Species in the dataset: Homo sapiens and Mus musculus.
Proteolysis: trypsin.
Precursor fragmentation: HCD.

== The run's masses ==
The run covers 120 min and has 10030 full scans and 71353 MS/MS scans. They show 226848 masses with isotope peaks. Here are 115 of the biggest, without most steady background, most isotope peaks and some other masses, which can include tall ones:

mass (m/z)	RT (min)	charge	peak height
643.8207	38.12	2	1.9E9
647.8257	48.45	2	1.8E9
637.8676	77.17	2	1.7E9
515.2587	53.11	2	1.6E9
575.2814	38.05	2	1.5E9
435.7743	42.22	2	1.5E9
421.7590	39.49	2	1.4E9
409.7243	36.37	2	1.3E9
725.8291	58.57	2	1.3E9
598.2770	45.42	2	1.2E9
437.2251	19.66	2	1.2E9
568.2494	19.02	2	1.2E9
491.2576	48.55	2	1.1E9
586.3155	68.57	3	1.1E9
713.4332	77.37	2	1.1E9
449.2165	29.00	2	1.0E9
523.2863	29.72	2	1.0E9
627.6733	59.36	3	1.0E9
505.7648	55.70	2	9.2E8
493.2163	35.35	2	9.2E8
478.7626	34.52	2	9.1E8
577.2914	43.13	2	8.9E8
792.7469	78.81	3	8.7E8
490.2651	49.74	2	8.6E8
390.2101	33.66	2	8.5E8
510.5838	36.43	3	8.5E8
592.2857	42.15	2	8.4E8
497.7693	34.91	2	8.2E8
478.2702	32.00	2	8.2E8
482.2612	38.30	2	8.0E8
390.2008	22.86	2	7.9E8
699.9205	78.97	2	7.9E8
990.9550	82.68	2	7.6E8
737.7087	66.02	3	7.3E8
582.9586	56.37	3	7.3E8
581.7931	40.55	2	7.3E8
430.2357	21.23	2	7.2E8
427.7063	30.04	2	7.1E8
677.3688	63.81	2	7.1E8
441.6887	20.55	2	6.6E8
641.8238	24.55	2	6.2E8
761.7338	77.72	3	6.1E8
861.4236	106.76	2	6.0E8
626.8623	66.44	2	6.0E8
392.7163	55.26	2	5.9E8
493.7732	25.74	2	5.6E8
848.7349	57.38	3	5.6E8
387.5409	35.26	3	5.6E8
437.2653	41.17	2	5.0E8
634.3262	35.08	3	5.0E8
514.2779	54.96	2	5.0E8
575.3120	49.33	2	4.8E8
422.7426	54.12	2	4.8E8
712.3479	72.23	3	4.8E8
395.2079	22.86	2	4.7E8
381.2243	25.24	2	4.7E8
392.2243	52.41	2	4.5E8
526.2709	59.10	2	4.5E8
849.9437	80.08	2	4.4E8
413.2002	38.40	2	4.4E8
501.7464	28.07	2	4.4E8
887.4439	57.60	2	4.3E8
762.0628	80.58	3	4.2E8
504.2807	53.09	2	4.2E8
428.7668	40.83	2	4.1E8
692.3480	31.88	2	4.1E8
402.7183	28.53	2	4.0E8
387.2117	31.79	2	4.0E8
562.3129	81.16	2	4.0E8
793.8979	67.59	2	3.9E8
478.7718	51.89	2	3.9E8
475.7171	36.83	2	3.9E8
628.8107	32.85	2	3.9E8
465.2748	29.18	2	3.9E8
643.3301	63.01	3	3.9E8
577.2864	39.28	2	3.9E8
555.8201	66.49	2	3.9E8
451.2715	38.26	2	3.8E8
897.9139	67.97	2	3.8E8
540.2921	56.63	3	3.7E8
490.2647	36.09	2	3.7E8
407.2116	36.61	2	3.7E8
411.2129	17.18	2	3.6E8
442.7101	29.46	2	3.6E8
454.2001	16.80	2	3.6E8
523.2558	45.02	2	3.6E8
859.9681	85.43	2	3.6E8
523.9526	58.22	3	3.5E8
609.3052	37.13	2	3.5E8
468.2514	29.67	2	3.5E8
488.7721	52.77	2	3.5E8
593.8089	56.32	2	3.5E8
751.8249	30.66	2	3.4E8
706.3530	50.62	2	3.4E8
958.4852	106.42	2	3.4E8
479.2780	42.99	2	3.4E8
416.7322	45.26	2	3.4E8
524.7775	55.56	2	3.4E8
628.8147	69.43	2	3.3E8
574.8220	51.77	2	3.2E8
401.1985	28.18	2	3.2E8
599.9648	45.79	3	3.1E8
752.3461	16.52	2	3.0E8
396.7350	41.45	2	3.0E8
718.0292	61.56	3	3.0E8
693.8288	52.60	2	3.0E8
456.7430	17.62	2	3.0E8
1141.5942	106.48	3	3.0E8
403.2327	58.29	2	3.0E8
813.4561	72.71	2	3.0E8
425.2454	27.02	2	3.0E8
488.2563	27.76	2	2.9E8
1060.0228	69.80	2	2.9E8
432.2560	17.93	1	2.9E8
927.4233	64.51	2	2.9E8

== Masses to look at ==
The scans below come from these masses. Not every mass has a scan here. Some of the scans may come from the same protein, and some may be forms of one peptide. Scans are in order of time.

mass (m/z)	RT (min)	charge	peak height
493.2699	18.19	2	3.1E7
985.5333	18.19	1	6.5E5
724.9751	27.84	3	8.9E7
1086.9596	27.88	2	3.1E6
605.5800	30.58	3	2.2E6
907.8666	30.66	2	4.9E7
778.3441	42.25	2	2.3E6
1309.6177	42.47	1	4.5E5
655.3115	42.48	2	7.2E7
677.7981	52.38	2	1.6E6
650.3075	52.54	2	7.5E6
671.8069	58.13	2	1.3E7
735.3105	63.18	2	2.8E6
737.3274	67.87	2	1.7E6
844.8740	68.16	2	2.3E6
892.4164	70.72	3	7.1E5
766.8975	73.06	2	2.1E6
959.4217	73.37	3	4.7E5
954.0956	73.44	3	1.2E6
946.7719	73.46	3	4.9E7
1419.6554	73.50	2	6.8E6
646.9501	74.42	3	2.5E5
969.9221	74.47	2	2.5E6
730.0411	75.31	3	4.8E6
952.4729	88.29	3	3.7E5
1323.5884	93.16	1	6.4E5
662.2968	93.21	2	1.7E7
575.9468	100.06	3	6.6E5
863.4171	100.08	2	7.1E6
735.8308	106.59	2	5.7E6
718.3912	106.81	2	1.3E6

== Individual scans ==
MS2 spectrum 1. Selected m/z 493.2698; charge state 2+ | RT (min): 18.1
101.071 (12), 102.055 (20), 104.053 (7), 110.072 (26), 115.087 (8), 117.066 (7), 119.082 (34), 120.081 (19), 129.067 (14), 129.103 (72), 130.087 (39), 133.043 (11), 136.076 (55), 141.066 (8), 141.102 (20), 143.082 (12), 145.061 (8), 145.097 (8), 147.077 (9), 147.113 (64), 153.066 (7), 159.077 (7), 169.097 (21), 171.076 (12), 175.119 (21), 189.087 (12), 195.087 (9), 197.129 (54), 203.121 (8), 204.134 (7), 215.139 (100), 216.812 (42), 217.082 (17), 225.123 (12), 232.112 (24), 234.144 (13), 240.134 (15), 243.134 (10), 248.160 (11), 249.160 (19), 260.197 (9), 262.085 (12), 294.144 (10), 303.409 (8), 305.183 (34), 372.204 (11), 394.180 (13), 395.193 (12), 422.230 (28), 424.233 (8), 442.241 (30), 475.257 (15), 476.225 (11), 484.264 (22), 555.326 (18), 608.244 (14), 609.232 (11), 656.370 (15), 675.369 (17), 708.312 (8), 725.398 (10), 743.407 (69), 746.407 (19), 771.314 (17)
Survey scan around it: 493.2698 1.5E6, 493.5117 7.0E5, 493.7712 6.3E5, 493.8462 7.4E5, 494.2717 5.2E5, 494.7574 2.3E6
Ions assigned:
147.113 y1
248.160 y2
305.183 y3
442.241 y4
555.326 y5
656.370 y6
743.407 y7
372.204 y7^2+
243.134 b2
129.103 y1-H2O
130.087 y1-NH3
424.233 y4-H2O
725.398 y7-H2O
225.123 b2-H2O
102.055 a1
215.139 a2
484.264 prec-H2O^2+
110.072 H immonium
Call: ELSTLHGTK
Match probability: 99%
Next best: none
From: Carboxypeptidase B (Cpb1, B2RS76, Mus musculus)

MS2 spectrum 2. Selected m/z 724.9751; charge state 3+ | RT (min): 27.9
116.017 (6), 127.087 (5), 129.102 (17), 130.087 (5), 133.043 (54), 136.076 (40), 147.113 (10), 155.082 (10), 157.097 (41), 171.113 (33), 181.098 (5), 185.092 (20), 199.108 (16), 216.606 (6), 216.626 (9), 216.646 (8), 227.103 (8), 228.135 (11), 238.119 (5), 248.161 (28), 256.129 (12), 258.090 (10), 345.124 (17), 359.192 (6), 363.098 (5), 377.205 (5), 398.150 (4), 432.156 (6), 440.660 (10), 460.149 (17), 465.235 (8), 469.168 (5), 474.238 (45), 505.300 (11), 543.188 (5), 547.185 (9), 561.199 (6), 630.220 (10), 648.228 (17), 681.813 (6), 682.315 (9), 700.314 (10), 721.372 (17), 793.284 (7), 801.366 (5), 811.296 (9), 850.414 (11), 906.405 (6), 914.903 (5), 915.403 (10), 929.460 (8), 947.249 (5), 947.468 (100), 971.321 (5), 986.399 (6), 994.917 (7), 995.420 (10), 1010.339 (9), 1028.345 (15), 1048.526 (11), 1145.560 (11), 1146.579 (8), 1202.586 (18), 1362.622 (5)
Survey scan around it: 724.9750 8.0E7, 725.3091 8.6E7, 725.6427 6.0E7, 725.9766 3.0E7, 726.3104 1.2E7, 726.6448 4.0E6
Ions assigned:
147.113 y1
248.161 y2
377.205 y3
505.300 y4
721.372 y6
850.414 y7
947.468 y8
474.238 y8^2+
1048.526 y9
1145.560 y10
1202.586 y11
1362.622 y12
681.813 y12^2+
914.903 y16^2+
994.917 y17^2+
185.092 b2
345.124 b3
432.156 b4
547.185 b5
648.228 b6
811.296 b7
971.321 b8
1028.345 b9
129.102 y1-H2O
130.087 y1-NH3
359.192 y3-H2O
929.460 y8-H2O
465.235 y8-H2O^2+
986.399 y17-NH3^2+
630.220 b6-H2O
793.284 b7-H2O
1010.339 b9-H2O
157.097 a2
127.087 int. GP-CO
155.082 int. GP
171.113 int. PT-CO
181.098 int. PT-H2O
199.108 int. PT
227.103 int. PE
238.119 int. GPT-H2O
256.129 int. GPT
258.090 int. PC[+57.0215]
363.098 int. C[+57.0215]SD
460.149 int. PC[+57.0215]SD
561.199 int. PC[+57.0215]SDT
700.314 int. PESEKE
133.043 C(cam) immonium
136.076 Y immonium
682.315 y12^2+ 13C
915.403 y16^2+ 13C
995.420 y17^2+ 13C
Call: SPC[+57.0215]SDTYC[+57.0215]GPTPESEKETK
Match probability: 98%
Next best: none
From: Carboxypeptidase B (Cpb1, B2RS76, Mus musculus)

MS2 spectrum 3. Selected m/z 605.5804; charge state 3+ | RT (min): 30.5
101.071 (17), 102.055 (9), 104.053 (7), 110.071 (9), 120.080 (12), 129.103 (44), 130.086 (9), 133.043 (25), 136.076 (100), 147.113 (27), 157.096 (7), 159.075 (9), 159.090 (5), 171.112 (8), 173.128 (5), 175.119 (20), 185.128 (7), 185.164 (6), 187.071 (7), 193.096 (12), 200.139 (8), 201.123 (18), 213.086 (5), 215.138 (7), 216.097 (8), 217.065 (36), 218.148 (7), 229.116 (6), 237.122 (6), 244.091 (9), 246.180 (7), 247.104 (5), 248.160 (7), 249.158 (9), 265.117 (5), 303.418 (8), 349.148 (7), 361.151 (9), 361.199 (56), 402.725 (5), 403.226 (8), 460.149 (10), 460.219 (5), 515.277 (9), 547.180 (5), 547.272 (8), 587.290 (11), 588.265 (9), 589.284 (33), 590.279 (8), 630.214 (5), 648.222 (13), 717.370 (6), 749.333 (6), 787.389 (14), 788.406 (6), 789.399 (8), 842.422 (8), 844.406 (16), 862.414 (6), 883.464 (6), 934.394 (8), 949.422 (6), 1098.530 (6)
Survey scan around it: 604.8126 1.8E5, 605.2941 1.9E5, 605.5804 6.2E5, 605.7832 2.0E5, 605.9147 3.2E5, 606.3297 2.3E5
Compared with scan 2, the neutral mass is about 358.18 Da lighter. Shared peaks include scan 2's b5, b6 and y1. Shifted by that mass: that scan's y8 to 589.284 (y5 here), y10 to 787.389 (y7 here), y11 to 844.406 (y8 here).
Ions assigned:
147.113 y1
589.284 y5
787.389 y7
844.406 y8
547.180 b5
648.222 b6
129.103 y1-H2O
130.086 y1-NH3
630.214 b6-H2O
157.096 a2
460.149 int. PC[+57.0215]SD
102.055 E immonium
133.043 C(cam) immonium
136.076 Y immonium
Call: SPC[+57.0215]SDTYC[+57.0215]GPTPESEK
Match probability: 90%
Next best: none
From: Carboxypeptidase B (Cpb1, B2RS76, Mus musculus)

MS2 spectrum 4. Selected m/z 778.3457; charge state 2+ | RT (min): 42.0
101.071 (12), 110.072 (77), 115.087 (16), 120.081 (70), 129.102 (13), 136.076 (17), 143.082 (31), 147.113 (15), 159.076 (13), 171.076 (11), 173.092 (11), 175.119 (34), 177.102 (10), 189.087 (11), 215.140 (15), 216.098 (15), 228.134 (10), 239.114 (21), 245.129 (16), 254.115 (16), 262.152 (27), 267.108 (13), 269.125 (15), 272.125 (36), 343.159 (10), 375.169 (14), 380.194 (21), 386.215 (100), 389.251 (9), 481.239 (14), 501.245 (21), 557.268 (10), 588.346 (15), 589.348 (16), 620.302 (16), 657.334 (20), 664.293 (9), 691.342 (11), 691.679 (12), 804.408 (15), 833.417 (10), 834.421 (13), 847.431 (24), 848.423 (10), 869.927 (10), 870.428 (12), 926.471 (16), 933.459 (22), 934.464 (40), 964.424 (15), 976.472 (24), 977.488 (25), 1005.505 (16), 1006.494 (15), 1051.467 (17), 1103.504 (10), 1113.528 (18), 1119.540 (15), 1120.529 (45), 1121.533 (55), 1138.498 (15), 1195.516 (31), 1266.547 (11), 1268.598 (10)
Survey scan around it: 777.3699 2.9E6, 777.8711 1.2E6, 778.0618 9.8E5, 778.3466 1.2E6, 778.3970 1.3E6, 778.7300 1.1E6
Ions assigned:
175.119 y1
386.215 y3
501.245 y4
657.334 y6
804.408 y7
964.424 y8
1051.467 y9
1138.498 y10
1195.516 y11
1266.547 y12
189.087 b2
171.076 b2-H2O
272.125 b3-H2O
343.159 b4-H2O
216.098 int. AGS
120.081 F immonium
Call: STTAGSSC[+57.0215]FGVDPNR
Match probability: 99%
Next best: none
From: Carboxypeptidase B (Cpb1, B2RS76, Mus musculus)

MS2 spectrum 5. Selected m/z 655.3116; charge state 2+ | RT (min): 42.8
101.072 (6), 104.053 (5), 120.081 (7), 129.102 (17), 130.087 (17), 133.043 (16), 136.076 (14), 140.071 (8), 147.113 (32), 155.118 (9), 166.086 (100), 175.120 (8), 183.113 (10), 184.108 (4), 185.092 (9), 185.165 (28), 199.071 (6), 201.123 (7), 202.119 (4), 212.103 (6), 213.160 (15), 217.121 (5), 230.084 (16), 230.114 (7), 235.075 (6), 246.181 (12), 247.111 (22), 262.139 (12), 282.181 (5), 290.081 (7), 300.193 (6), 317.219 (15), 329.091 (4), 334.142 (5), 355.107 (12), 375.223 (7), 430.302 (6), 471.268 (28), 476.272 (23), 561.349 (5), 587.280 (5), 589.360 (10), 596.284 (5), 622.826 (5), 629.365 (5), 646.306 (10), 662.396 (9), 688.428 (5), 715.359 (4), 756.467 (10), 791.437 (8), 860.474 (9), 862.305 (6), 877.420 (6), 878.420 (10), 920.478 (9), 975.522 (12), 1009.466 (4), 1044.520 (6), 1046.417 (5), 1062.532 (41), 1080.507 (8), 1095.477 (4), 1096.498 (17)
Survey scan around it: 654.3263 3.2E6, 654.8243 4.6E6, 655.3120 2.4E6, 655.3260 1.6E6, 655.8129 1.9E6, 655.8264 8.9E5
Ions assigned:
147.113 y1
246.181 y2
317.219 y3
430.302 y4
561.349 y5
662.396 y6
791.437 y7
920.478 y8
1080.507 y9
230.114 b2
129.102 y1-H2O
130.087 y1-NH3
300.193 y3-NH3
212.103 b2-H2O
862.305 b7-H2O
101.072 a1
202.119 a2
646.306 prec-H2O^2+
104.053 M immonium
133.043 C(cam) immonium
Call: QTC[+57.0215]EETMLAVK
Match probability: 99%
Next best: none
From: Carboxypeptidase B (Cpb1, B2RS76, Mus musculus)

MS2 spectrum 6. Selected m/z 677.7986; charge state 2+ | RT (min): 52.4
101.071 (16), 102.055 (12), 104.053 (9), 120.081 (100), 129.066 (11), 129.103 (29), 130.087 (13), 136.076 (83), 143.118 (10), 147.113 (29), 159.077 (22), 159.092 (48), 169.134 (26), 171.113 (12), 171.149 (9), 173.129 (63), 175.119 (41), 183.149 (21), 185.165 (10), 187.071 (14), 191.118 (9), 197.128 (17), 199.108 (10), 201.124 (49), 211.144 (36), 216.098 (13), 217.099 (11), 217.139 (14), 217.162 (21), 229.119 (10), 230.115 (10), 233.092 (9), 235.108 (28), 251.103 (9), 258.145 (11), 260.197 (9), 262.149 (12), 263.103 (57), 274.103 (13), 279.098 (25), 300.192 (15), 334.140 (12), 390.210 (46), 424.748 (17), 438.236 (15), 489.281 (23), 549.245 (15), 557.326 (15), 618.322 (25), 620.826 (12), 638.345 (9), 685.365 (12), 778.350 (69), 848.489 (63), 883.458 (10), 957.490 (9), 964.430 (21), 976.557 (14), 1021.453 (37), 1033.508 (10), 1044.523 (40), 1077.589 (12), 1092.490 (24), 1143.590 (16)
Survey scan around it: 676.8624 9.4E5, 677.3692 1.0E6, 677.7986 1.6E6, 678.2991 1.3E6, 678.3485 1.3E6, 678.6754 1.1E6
Ions assigned:
175.119 y1
262.149 y2
390.210 y4
489.281 y5
618.322 y6
778.350 y7
964.430 y8
1021.453 y9
1092.490 y10
263.103 b2
334.140 b3
235.108 a2
216.098 int. GAS
102.055 E immonium
120.081 F immonium
159.092 W immonium
Call: FDAGWC[+57.0215]EVGASR
Match probability: 99%
Next best: none
From: Carboxypeptidase B (Cpb1, B2RS76, Mus musculus)

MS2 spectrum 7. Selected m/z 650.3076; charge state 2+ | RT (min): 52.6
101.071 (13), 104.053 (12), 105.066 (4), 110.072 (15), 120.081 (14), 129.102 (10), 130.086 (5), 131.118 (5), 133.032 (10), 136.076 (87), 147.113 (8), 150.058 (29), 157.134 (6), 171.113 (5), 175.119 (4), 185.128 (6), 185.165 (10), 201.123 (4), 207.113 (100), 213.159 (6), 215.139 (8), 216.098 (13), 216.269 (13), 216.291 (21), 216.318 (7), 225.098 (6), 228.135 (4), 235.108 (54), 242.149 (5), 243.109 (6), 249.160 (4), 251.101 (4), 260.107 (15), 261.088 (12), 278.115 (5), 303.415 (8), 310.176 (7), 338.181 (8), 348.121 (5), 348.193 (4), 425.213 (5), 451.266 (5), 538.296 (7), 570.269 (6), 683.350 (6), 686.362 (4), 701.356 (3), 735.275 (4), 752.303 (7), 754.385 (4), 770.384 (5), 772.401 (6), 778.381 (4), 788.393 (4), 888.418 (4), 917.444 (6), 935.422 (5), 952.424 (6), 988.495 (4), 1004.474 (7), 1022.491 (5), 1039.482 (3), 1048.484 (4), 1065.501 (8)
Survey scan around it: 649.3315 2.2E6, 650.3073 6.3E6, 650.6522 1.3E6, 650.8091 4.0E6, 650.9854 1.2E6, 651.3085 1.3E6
Ions assigned:
150.058 y1
278.115 y2
752.303 y6
952.424 y8
1065.501 y9
235.108 b2
348.193 b3
772.401 b7
1022.491 b9
260.107 y2-H2O
261.088 y2-NH3
348.121 y3-NH3
735.275 y6-NH3
1048.484 y9-NH3
754.385 b7-H2O
917.444 b8-H2O
1004.474 b9-H2O
207.113 a2
201.123 int. TV
215.139 int. LT
216.098 int. SQ
225.098 int. HS
251.101 int. SY
338.181 int. TVH
425.213 int. TVHS
451.266 int. LTVH
101.071 Q immonium
104.053 M immonium
110.072 H immonium
136.076 Y immonium
Call: AYLTVHSYSQM
Match probability: 99%
Next best: none
From: Carboxypeptidase B (Cpb1, B2RS76, Mus musculus)

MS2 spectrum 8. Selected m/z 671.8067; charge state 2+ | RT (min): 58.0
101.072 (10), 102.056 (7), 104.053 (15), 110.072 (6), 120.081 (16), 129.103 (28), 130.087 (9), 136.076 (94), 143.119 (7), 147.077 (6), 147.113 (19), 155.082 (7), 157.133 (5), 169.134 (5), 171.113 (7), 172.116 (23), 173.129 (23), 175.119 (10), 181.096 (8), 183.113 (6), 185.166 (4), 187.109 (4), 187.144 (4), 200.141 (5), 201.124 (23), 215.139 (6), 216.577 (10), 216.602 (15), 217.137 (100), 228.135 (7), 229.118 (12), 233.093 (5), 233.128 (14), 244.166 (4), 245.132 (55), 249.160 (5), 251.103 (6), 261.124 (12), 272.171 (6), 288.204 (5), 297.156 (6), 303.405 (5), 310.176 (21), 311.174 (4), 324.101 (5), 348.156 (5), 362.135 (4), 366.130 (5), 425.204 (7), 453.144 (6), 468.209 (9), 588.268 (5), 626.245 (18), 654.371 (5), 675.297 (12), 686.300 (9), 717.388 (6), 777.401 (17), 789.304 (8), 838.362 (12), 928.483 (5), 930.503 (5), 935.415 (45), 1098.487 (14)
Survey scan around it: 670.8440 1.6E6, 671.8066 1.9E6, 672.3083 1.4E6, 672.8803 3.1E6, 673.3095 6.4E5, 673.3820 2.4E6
Ions assigned:
147.113 y1
310.176 y2
425.204 y3
588.268 y4
675.297 y5
838.362 y6
935.415 y7
468.209 y7^2+
1098.487 y8
245.132 b2
129.103 y1-H2O
130.087 y1-NH3
217.137 a2
233.093 int. YS-H2O
233.128 int. YP-CO
251.103 int. YS
261.124 int. YP
348.156 int. PYS
366.130 int. SYD
626.245 int. PYSYD
104.053 M immonium
136.076 Y immonium
Call: MLYPYSYDYK
Match probability: 99%
Next best: none
From: Carboxypeptidase B (Cpb1, B2RS76, Mus musculus)

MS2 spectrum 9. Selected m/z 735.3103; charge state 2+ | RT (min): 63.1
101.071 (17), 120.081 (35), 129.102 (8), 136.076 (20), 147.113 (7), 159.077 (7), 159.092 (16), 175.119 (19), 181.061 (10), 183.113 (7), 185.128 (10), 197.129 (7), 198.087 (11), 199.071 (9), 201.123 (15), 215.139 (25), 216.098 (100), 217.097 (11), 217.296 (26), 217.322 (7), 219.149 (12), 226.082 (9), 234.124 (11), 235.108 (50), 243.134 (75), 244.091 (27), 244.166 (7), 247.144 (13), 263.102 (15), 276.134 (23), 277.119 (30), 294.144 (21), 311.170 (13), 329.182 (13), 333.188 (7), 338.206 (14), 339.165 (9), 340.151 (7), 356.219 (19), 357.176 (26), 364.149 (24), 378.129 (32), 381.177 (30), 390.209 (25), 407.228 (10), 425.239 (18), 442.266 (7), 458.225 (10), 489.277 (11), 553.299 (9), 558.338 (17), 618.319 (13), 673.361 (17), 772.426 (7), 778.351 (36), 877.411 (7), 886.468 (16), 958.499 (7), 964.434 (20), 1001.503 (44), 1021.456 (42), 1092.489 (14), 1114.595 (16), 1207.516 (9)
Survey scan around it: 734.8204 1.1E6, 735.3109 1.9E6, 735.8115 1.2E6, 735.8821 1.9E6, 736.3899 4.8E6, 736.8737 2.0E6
Relative to scan 6, the neutral mass is about 115.02 Da heavier. The peaks in common include scan 6's y1, y4, y5, y6, y7, y8, y9 and y10. Shifted by that mass: scan 6's b2 to 378.129 (b3 here).
Ions assigned:
175.119 y1
333.188 y3
390.209 y4
489.277 y5
618.319 y6
778.351 y7
964.434 y8
1021.456 y9
1092.489 y10
1207.516 y11
263.102 b2
378.129 b3
235.108 a2
198.087 int. GAS-H2O
216.098 int. GAS
244.091 int. DAG
357.176 int. EVGA
120.081 F immonium
159.092 W immonium
Call: N[+0.9840]FDAGWC[+57.0215]EVGASR
Match probability: 98%
Next best: none
From: Carboxypeptidase B (Cpb1, B2RS76, Mus musculus)

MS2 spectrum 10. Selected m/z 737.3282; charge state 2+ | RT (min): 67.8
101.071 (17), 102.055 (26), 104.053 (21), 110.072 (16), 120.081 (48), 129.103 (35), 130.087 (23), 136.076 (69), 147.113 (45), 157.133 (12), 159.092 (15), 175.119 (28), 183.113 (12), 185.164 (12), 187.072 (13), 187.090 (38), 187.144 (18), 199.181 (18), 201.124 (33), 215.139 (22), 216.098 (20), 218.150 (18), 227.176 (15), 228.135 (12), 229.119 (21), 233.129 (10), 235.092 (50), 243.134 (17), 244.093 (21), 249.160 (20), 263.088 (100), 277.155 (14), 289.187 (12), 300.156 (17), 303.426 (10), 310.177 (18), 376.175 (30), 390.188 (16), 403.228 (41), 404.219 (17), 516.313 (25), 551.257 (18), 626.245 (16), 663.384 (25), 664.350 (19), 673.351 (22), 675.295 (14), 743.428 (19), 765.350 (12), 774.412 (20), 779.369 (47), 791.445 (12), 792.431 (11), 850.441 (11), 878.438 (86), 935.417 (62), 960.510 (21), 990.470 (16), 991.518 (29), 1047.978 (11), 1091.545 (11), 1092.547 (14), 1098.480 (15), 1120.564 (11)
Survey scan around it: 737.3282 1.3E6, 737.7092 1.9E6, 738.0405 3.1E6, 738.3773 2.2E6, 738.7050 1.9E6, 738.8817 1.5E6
Compared with scan 8, the neutral mass is about 131.04 Da heavier. The peaks in common include scan 8's y1, y2, y5, y7 and y8. Shifted by that mass: that scan's b2 to 376.175 (b3 here).
Ions assigned:
147.113 y1
310.177 y2
675.295 y5
935.417 y7
1098.480 y8
263.088 b2
376.175 b3
129.103 y1-H2O
130.087 y1-NH3
235.092 a2
626.245 int. PYSYD
104.053 M immonium
136.076 Y immonium
Call: MMLYPYSYDYK
Match probability: 99%
Next best: none
From: Carboxypeptidase B (Cpb1, B2RS76, Mus musculus)

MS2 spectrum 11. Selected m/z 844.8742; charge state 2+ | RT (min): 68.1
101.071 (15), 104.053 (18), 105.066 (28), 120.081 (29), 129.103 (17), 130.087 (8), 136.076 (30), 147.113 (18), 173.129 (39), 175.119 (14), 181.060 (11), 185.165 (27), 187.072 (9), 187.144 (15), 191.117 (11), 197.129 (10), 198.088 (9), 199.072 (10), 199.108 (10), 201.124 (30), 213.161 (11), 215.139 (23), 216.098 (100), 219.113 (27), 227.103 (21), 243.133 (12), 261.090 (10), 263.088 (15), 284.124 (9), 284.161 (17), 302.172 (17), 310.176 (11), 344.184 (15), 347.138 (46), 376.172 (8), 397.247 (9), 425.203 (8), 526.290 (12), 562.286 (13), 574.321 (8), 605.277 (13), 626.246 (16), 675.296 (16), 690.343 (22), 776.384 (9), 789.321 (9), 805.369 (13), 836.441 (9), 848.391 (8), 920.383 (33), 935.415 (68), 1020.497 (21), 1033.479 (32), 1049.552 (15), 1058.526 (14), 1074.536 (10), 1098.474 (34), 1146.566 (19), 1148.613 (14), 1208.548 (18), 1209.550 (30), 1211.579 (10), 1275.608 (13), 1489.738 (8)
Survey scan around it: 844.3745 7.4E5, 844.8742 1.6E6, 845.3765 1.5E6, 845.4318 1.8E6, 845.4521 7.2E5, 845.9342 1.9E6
Relative to scan 10, the neutral mass is about 215.09 Da heavier. The peaks in common include scan 10's y1, y2, y5, y7 and y8.
Ions assigned:
147.113 y1
310.176 y2
425.203 y3
675.296 y5
935.415 y7
1098.474 y8
216.098 b2
347.138 b3
129.103 y1-H2O
130.087 y1-NH3
198.088 b2-H2O
199.072 b2-NH3
376.172 int. MML
626.246 int. PYSYD
101.071 Q immonium
104.053 M immonium
136.076 Y immonium
Call: SQMMLYPYSYDYK
Match probability: 99%
Next best: none
From: Carboxypeptidase B (Cpb1, B2RS76, Mus musculus)

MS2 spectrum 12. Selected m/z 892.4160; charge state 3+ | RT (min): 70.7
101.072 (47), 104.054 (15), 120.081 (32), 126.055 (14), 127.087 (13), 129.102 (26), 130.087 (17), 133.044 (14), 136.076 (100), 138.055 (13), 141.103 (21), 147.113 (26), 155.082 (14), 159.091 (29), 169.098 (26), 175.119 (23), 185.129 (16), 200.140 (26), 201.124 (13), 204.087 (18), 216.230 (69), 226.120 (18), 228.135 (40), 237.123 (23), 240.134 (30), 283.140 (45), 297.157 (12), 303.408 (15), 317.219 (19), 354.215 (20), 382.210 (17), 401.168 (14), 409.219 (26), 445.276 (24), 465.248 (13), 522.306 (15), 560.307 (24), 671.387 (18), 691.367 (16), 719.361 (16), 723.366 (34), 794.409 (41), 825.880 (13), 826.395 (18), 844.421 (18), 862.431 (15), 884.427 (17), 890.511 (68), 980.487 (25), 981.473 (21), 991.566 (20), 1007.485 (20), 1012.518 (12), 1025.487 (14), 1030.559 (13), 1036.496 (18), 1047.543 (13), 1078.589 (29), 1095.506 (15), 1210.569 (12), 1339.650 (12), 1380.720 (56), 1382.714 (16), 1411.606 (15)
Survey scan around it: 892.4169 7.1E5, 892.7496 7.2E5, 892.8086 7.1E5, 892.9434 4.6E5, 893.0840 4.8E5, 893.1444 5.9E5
Ions assigned:
147.113 y1
317.219 y3
445.276 y4
560.307 y5
723.366 y6
794.409 y7
980.487 y8
1095.506 y9
1411.606 y13
825.880 y16^2+
862.431 b9
1025.487 b10
129.102 y1-H2O
130.087 y1-NH3
844.421 b9-H2O
1007.485 b10-H2O
237.123 a2
226.120 int. PGA
240.134 int. PAA
283.140 int. GPGA
297.157 int. PAAG
101.072 Q immonium
136.076 Y immonium
159.091 W immonium
Call: TYGPGATTIYPAAGGSDDWAYDQGIK
Match probability: 90%
Next best: none
From: Carboxypeptidase B (Cpb1, B2RS76, Mus musculus)

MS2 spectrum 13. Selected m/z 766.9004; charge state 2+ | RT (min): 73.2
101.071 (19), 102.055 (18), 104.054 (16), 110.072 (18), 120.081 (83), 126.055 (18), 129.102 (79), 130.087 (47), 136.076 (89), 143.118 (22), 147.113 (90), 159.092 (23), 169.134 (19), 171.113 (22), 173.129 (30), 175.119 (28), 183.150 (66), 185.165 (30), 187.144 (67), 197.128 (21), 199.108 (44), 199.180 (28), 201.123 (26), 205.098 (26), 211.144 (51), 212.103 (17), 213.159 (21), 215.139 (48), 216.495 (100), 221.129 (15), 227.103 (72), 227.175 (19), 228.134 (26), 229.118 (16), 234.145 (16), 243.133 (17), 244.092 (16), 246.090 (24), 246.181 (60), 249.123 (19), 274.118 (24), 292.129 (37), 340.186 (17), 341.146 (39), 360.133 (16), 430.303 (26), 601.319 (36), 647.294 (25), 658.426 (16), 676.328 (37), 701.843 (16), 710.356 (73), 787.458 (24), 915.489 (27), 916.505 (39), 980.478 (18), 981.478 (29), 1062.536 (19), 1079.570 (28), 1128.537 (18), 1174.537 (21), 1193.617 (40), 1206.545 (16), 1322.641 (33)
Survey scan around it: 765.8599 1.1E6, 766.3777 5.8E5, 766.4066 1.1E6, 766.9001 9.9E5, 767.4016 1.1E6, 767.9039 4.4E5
Ions assigned:
147.113 y1
246.181 y2
430.303 y4
658.426 y6
787.458 y7
916.505 y8
1079.570 y9
1193.617 y10
1322.641 y11
710.356 y12^2+
211.144 b2
340.186 b3
1174.537 b10
129.102 y1-H2O
130.087 y1-NH3
1062.536 y9-NH3
701.843 y12-NH3^2+
183.150 a2
341.146 int. PEN
102.055 E immonium
136.076 Y immonium
Call: LPENYEELN[+0.9840]ALVK
Match probability: 95%
Next best: none
From: Carboxypeptidase B (Cpb1, B2RS76, Mus musculus)

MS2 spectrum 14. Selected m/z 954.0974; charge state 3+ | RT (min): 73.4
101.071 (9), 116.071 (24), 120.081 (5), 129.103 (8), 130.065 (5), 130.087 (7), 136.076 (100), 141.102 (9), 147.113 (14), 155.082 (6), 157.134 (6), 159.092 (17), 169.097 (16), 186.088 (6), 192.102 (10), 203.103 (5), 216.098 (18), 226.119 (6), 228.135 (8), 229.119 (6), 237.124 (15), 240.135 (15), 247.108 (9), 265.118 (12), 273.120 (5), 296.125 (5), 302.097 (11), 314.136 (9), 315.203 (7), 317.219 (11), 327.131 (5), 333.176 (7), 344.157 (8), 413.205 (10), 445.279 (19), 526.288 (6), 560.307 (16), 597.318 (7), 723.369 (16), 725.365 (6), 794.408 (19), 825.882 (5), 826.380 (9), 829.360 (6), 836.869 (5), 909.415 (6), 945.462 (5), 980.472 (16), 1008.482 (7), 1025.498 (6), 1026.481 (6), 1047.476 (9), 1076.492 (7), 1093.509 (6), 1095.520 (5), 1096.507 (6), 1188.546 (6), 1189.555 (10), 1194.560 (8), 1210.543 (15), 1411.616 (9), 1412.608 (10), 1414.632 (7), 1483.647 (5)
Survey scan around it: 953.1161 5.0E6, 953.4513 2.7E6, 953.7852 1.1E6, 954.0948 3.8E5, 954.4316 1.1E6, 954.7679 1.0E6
Ions assigned: nothing assigned
Call: unidentified

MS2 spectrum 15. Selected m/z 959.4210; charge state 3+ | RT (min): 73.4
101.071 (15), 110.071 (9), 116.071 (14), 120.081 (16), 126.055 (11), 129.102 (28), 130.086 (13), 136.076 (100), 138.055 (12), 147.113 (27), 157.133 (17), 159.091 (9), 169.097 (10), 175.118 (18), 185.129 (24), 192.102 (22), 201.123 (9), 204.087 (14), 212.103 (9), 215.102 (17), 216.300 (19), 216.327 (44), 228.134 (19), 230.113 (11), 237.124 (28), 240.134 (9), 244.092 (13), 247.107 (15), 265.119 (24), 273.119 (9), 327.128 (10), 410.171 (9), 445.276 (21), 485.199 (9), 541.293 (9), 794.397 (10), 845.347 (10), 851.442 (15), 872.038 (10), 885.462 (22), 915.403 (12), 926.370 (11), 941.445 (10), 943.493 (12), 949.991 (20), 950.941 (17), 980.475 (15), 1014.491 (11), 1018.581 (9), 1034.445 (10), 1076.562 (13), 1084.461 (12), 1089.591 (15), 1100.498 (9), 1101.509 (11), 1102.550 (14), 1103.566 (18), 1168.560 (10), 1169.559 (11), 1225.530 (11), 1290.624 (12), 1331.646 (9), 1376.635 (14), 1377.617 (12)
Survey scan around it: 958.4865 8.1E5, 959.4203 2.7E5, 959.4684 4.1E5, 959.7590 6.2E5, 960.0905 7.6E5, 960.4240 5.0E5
Ions assigned:
147.113 y1
445.276 y4
794.397 y7
980.475 y8
926.370 y17^2+
265.119 b2
485.199 b4
129.102 y1-H2O
130.086 y1-NH3
247.107 b2-H2O
410.171 b3-H2O
237.124 a2
212.103 int. GPG
230.113 int. GAT
240.134 int. PAA
273.119 int. AGGS
541.293 int. PGATTI
101.071 Q immonium
136.076 Y immonium
159.091 W immonium
Call: YTYGPGATTIYPAAGGSDDWAYDQGIK with a calcium ion in place of two protons (+37.947 Da); the site is not settled
Match probability: 40%
Next best: none of these, probability 60%
From: Carboxypeptidase B (Cpb1, B2RS76, Mus musculus), if the peptide is right

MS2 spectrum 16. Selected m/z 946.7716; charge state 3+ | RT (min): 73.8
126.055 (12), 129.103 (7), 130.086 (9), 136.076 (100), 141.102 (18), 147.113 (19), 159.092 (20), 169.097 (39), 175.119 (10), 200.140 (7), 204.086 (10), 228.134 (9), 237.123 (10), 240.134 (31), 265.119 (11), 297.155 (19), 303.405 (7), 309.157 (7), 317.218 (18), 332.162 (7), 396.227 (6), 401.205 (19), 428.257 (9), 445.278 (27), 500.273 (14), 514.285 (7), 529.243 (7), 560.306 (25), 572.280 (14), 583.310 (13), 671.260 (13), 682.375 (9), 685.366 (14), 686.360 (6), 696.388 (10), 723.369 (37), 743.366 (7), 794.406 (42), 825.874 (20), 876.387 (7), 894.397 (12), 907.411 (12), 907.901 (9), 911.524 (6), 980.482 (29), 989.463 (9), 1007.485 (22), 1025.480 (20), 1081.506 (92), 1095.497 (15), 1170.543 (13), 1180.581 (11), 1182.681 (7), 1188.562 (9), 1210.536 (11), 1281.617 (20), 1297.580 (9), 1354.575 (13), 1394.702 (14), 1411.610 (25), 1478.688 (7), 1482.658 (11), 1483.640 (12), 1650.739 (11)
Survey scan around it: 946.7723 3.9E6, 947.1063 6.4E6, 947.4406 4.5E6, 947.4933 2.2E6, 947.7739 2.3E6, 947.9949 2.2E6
Relative to scan 12, the neutral mass is about 163.07 Da heavier. The peaks in common include that scan's y4, y5, y6, y7, y8, y9, y13 and y16^2+. Moved by the same mass: that scan's b9 to 1025.480 (b10 here), b10 to 1188.562 (b11 here).
Ions assigned:
147.113 y1
317.218 y3
445.278 y4
560.306 y5
723.369 y6
794.406 y7
980.482 y8
1095.497 y9
1210.536 y10
1297.580 y11
1354.575 y12
1411.610 y13
1482.658 y14
1650.739 y16
825.874 y16^2+
907.411 y17^2+
265.119 b2
1025.480 b10
1188.562 b11
129.103 y1-H2O
130.086 y1-NH3
428.257 y4-NH3
894.397 b9-H2O
1007.485 b10-H2O
1170.543 b11-H2O
237.123 a2
141.102 int. PA-CO
169.097 int. PA
240.134 int. PAA
297.155 int. PAAG
332.162 int. YPA
136.076 Y immonium
159.092 W immonium
Call: YTYGPGATTIYPAAGGSDDWAYDQGIK
Match probability: 99%
Next best: none
From: Carboxypeptidase B (Cpb1, B2RS76, Mus musculus)

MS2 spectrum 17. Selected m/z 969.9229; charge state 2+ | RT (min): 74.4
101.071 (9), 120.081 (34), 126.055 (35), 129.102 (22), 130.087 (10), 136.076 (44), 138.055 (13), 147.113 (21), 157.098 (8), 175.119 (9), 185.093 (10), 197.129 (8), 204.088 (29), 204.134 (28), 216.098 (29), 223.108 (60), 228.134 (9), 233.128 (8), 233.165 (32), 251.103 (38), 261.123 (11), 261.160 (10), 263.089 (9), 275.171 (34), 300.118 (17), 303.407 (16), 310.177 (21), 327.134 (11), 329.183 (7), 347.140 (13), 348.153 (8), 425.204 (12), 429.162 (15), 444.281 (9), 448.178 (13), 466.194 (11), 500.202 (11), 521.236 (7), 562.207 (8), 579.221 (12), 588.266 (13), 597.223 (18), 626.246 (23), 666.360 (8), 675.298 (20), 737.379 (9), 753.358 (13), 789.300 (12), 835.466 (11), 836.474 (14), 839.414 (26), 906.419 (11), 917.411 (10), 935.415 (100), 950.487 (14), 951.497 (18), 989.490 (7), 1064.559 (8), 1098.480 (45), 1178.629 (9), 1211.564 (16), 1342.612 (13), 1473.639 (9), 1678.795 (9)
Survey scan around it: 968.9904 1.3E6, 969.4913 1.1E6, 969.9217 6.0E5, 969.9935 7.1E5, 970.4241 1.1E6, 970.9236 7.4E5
Against scan 11, the neutral mass is about 250.10 Da heavier. The peaks in common include scan 11's y1, y2, y3, y5, y7 and y8. Moved by the same mass: that scan's b2 to 466.194 (b4 here).
Ions assigned:
147.113 y1
310.177 y2
425.204 y3
588.266 y4
675.298 y5
935.415 y7
1098.480 y8
1211.564 y9
1342.612 y10
1473.639 y11
251.103 b2
466.194 b4
129.102 y1-H2O
130.087 y1-NH3
917.411 y7-H2O
448.178 b4-H2O
579.221 b5-H2O
223.108 a2
216.098 int. SQ
233.128 int. YP-CO
261.123 int. YP
263.089 int. MM
347.140 int. SQM
348.153 int. PYS
626.246 int. PYSYD
101.071 Q immonium
136.076 Y immonium
Call: SYSQMMLYPYSYDYK
Match probability: 99%
Next best: none
From: Carboxypeptidase B (Cpb1, B2RS76, Mus musculus)

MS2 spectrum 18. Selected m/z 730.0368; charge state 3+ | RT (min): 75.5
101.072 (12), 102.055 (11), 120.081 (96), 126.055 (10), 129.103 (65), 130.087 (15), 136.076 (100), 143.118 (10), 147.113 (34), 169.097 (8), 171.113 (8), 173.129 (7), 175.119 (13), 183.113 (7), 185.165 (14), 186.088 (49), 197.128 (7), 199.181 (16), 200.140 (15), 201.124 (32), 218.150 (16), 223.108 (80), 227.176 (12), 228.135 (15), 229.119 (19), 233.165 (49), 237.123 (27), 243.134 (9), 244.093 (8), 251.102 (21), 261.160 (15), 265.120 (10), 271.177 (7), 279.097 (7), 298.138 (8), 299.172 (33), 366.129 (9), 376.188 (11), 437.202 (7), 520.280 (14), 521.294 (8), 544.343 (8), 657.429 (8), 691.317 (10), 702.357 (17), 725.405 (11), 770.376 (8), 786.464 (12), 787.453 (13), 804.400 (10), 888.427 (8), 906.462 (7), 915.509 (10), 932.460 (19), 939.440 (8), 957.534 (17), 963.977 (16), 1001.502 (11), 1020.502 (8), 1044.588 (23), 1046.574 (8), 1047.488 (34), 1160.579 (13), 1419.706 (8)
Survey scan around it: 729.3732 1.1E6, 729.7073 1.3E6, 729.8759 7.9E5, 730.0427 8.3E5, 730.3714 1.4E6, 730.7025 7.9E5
Ions assigned:
147.113 y1
544.343 y5
657.429 y6
786.464 y7
915.509 y8
251.102 b2
366.129 b3
770.376 b6
129.103 y1-H2O
130.087 y1-NH3
223.108 a2
299.172 int. LNA
102.055 E immonium
136.076 Y immonium
Call: SYDYKLPENYEELNALVK
Match probability: 90%
Next best: none
From: Carboxypeptidase B (Cpb1, B2RS76, Mus musculus)

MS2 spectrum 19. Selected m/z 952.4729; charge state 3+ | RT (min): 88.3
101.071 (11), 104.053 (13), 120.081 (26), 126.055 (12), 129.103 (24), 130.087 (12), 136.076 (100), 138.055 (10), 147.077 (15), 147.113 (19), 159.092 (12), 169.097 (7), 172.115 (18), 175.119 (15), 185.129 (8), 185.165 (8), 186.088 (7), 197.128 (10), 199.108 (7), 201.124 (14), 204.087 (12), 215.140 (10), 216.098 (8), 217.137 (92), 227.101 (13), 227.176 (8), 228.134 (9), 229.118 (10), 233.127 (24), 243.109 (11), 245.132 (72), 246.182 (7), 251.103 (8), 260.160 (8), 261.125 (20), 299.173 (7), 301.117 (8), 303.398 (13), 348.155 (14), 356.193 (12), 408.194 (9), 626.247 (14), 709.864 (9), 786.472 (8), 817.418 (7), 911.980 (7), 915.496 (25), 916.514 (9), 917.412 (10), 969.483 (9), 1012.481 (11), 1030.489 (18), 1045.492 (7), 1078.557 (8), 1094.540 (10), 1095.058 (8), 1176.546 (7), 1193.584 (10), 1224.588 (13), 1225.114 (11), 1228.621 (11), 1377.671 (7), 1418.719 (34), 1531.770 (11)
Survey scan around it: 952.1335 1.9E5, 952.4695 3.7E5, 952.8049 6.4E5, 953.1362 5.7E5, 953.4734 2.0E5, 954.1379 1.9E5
Compared with scan 8, this peptide measures about 1512.80 Da heavier. The peaks in common include scan 8's b2 and y1. Shifted by that mass, divided by the ion's charge: that scan's y7^2+ to 1224.588 (y20^2+ here).
Ions assigned:
147.113 y1
246.182 y2
786.472 y7
1078.557 y9
1418.719 y12
709.864 y12^2+
1531.770 y13
911.980 y15^2+
969.483 y16^2+
1094.540 y18^2+
1224.588 y20^2+
245.132 b2
408.194 b3
129.103 y1-H2O
130.087 y1-NH3
217.137 a2
185.129 int. AL
186.088 int. NA
199.108 int. PE-CO
227.101 int. PE
228.134 int. LN
233.127 int. YP-CO
251.103 int. YS
261.125 int. YP
299.173 int. LNA
348.155 int. PYS
626.247 int. PYSYD
104.053 M immonium
136.076 Y immonium
Call: MLYPYSYDYKLPENYEELNALVK
Match probability: 99%
Next best: none
From: Carboxypeptidase B (Cpb1, B2RS76, Mus musculus)

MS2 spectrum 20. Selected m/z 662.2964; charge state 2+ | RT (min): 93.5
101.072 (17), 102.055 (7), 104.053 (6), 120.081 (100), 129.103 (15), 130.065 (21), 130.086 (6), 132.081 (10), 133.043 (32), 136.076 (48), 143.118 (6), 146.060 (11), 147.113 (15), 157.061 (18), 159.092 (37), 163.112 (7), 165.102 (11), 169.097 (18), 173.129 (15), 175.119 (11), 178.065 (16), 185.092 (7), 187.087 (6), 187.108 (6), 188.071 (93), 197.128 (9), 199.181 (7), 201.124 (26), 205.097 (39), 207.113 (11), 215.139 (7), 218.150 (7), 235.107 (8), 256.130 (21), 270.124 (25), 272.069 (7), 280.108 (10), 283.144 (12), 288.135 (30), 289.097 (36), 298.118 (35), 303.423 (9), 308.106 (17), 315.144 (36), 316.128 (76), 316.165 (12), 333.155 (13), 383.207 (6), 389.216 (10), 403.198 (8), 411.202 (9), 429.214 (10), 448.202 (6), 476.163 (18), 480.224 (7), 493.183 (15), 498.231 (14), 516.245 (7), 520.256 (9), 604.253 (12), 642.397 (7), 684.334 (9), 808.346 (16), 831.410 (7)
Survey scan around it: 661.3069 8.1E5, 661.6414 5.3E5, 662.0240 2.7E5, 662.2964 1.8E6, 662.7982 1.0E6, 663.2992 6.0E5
Ions assigned:
205.097 y1
333.155 y2
493.183 y3
808.346 y6
316.128 b2
429.214 b3
516.245 b4
684.334 b6
831.410 b7
187.087 y1-H2O
315.144 y2-H2O
476.163 y3-NH3
298.118 b2-H2O
411.202 b3-H2O
498.231 b4-H2O
102.055 a1
288.135 a2
256.130 int. SPA
316.165 int. PAF
403.198 int. SPAF
604.253 int. PAFC[+57.0215]Q
101.072 Q immonium
120.081 F immonium
133.043 C(cam) immonium
159.092 W immonium
Call: EWISPAFC[+57.0215]QW
Match probability: 99%
Next best: none
From: Carboxypeptidase B (Cpb1, B2RS76, Mus musculus) (or a close relative)

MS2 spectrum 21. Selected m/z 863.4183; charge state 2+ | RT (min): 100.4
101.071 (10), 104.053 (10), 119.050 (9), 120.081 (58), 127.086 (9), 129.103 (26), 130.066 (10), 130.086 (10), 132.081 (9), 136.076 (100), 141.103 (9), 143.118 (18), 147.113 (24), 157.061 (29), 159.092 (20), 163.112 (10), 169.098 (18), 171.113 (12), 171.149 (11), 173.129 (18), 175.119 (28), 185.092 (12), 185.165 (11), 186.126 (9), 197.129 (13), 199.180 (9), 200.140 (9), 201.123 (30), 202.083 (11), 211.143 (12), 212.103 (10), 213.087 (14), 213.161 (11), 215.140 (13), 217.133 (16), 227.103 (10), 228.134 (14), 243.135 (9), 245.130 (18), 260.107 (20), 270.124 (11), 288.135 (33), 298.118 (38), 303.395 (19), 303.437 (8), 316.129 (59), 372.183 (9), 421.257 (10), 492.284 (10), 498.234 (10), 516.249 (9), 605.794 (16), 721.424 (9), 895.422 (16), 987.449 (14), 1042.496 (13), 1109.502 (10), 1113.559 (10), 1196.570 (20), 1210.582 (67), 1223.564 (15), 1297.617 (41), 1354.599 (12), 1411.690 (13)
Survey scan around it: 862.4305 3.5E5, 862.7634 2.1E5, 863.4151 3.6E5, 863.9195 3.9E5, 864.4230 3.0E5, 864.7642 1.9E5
Compared with scan 20, this peptide measures about 402.24 Da heavier. Recurring here: scan 20's b2 and b4. Moved by the same mass: that scan's y3 to 895.422 (y6 here), y6 to 1210.582 (y9 here).
Ions assigned:
175.119 y1
421.257 y3
895.422 y6
1042.496 y7
1210.582 y9
605.794 y9^2+
1297.617 y10
316.129 b2
516.249 b4
298.118 b2-H2O
498.234 b4-H2O
288.135 a2
101.071 Q immonium
120.081 F immonium
159.092 W immonium
Call: EWISPAFC[+57.0215]QWFVR
Match probability: 99%
Next best: none
From: Carboxypeptidase B (Cpb1, B2RS76, Mus musculus)

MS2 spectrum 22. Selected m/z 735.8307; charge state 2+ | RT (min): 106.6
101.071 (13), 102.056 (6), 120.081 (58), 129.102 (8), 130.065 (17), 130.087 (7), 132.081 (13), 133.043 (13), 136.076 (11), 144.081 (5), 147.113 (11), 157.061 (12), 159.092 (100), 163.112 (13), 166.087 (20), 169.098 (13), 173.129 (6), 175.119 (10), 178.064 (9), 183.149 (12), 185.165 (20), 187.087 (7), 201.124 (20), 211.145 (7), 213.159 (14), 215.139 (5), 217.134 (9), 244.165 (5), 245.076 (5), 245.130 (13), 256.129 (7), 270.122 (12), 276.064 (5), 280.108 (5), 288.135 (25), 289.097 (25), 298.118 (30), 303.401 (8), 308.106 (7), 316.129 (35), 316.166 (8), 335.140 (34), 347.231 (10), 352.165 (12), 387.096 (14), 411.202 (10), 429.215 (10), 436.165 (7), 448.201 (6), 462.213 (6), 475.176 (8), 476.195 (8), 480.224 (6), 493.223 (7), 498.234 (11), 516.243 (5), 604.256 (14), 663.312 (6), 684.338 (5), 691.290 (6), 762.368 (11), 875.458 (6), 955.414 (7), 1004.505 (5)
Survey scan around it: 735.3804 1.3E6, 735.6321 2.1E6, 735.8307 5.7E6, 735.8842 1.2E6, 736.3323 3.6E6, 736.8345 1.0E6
Relative to scan 20, the neutral mass is about 147.07 Da heavier. Shared peaks include that scan's b2, b3, b4 and b6. Moved by the same mass: scan 20's y1 to 352.165 (y2 here), y2 to 480.224 (y3 here), y6 to 955.414 (y7 here).
Ions assigned:
166.087 y1
352.165 y2
480.224 y3
955.414 y7
316.129 b2
429.215 b3
516.243 b4
684.338 b6
462.213 y3-H2O
298.118 b2-H2O
411.202 b3-H2O
498.234 b4-H2O
102.056 a1
288.135 a2
169.098 int. PA
173.129 int. IS-CO
201.124 int. IS
256.129 int. SPA
289.097 int. C[+57.0215]Q
308.106 int. FC[+57.0215]
316.166 int. PAF
436.165 int. FC[+57.0215]Q
475.176 int. C[+57.0215]QW
476.195 int. PAFC[+57.0215]
604.256 int. PAFC[+57.0215]Q
101.071 Q immonium
120.081 F immonium
133.043 C(cam) immonium
159.092 W immonium
Call: EWISPAFC[+57.0215]QWF
Match probability: 99%
Next best: none
From: Carboxypeptidase B (Cpb1, B2RS76, Mus musculus) (or a close relative)

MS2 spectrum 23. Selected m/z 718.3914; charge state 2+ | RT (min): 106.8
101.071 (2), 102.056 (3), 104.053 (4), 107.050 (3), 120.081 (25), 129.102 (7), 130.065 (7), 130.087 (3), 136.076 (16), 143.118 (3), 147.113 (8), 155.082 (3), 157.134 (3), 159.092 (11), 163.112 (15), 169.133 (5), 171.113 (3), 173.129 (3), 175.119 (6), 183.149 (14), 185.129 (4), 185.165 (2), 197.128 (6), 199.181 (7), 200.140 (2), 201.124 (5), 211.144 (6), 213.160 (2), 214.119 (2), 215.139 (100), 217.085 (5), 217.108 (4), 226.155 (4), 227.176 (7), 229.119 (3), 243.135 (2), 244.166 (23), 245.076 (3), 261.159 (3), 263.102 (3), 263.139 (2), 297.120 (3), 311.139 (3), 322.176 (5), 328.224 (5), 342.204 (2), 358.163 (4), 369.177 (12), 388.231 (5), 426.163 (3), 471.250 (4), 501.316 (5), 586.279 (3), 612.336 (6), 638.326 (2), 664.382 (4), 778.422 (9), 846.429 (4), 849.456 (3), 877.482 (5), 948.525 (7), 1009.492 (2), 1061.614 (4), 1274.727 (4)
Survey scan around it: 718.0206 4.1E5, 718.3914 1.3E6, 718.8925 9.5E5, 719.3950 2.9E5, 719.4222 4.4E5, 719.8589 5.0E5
Ions assigned:
215.139 y2
328.224 y3
227.176 b2
342.204 b3
471.250 b4
846.429 b7
1009.492 b8
197.128 y2-H2O
199.181 a2
358.163 int. LDE
102.056 E immonium
120.081 F immonium
136.076 Y immonium
Call: LLDELDFYVLPV
Match probability: 99%
Next best: none
From: Carboxypeptidase B (Cpb1, B2RS76, Mus musculus)

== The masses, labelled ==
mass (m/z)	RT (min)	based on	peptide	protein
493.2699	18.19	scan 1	ELSTLHGTK	Cpb1
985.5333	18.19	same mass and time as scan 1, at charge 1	ELSTLHGTK	Cpb1
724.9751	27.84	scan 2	SPC[+57.0215]SDTYC[+57.0215]GPTPESEKETK	Cpb1
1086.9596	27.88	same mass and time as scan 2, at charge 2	SPC[+57.0215]SDTYC[+57.0215]GPTPESEKETK	Cpb1
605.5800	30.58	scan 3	SPC[+57.0215]SDTYC[+57.0215]GPTPESEK	Cpb1
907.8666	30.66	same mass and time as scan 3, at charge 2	SPC[+57.0215]SDTYC[+57.0215]GPTPESEK	Cpb1
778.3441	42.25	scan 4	STTAGSSC[+57.0215]FGVDPNR	Cpb1
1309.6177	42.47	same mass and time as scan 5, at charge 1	QTC[+57.0215]EETMLAVK	Cpb1
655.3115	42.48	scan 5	QTC[+57.0215]EETMLAVK	Cpb1
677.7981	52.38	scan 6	FDAGWC[+57.0215]EVGASR	Cpb1
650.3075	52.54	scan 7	AYLTVHSYSQM	Cpb1
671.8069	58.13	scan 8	MLYPYSYDYK	Cpb1
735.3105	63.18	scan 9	N[+0.9840]FDAGWC[+57.0215]EVGASR	Cpb1
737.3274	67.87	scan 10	MMLYPYSYDYK	Cpb1
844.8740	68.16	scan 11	SQMMLYPYSYDYK	Cpb1
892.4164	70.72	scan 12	TYGPGATTIYPAAGGSDDWAYDQGIK	Cpb1
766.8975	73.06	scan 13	LPENYEELN[+0.9840]ALVK	Cpb1
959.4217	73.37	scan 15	YTYGPGATTIYPAAGGSDDWAYDQGIK with a calcium ion in place of two protons (+37.947 Da); the site is not settled (only a guess)	Cpb1, if the peptide is right
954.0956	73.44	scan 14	unlabelled	-
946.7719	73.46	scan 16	YTYGPGATTIYPAAGGSDDWAYDQGIK	Cpb1
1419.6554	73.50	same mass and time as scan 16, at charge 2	YTYGPGATTIYPAAGGSDDWAYDQGIK	Cpb1
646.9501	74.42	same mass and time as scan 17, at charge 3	SYSQMMLYPYSYDYK	Cpb1
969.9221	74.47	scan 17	SYSQMMLYPYSYDYK	Cpb1
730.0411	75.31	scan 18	SYDYKLPENYEELNALVK	Cpb1
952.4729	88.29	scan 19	MLYPYSYDYKLPENYEELNALVK	Cpb1
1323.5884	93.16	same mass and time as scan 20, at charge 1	EWISPAFC[+57.0215]QW	Cpb1 (or a close relative)
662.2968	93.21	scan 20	EWISPAFC[+57.0215]QW	Cpb1 (or a close relative)
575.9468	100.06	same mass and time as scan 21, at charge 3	EWISPAFC[+57.0215]QWFVR	Cpb1
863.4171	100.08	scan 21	EWISPAFC[+57.0215]QWFVR	Cpb1
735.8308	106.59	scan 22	EWISPAFC[+57.0215]QWF	Cpb1 (or a close relative)
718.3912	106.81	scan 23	LLDELDFYVLPV	Cpb1

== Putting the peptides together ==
- Scans 1, 2, 3, 4, 5, 6, 7, 8, 9, 10, 11, 12, 13, 16, 17, 18, 19, 20, 21, 22 and 23: 21 peptides of Carboxypeptidase B (Cpb1, B2RS76, Mus musculus). These scans cover residues 177-189, 204-215, 236-282, 297-330, 335-370 and 394-404 of its 415 residues. 2 of the peptides could also come from a close relative. Scan 15 may belong here too.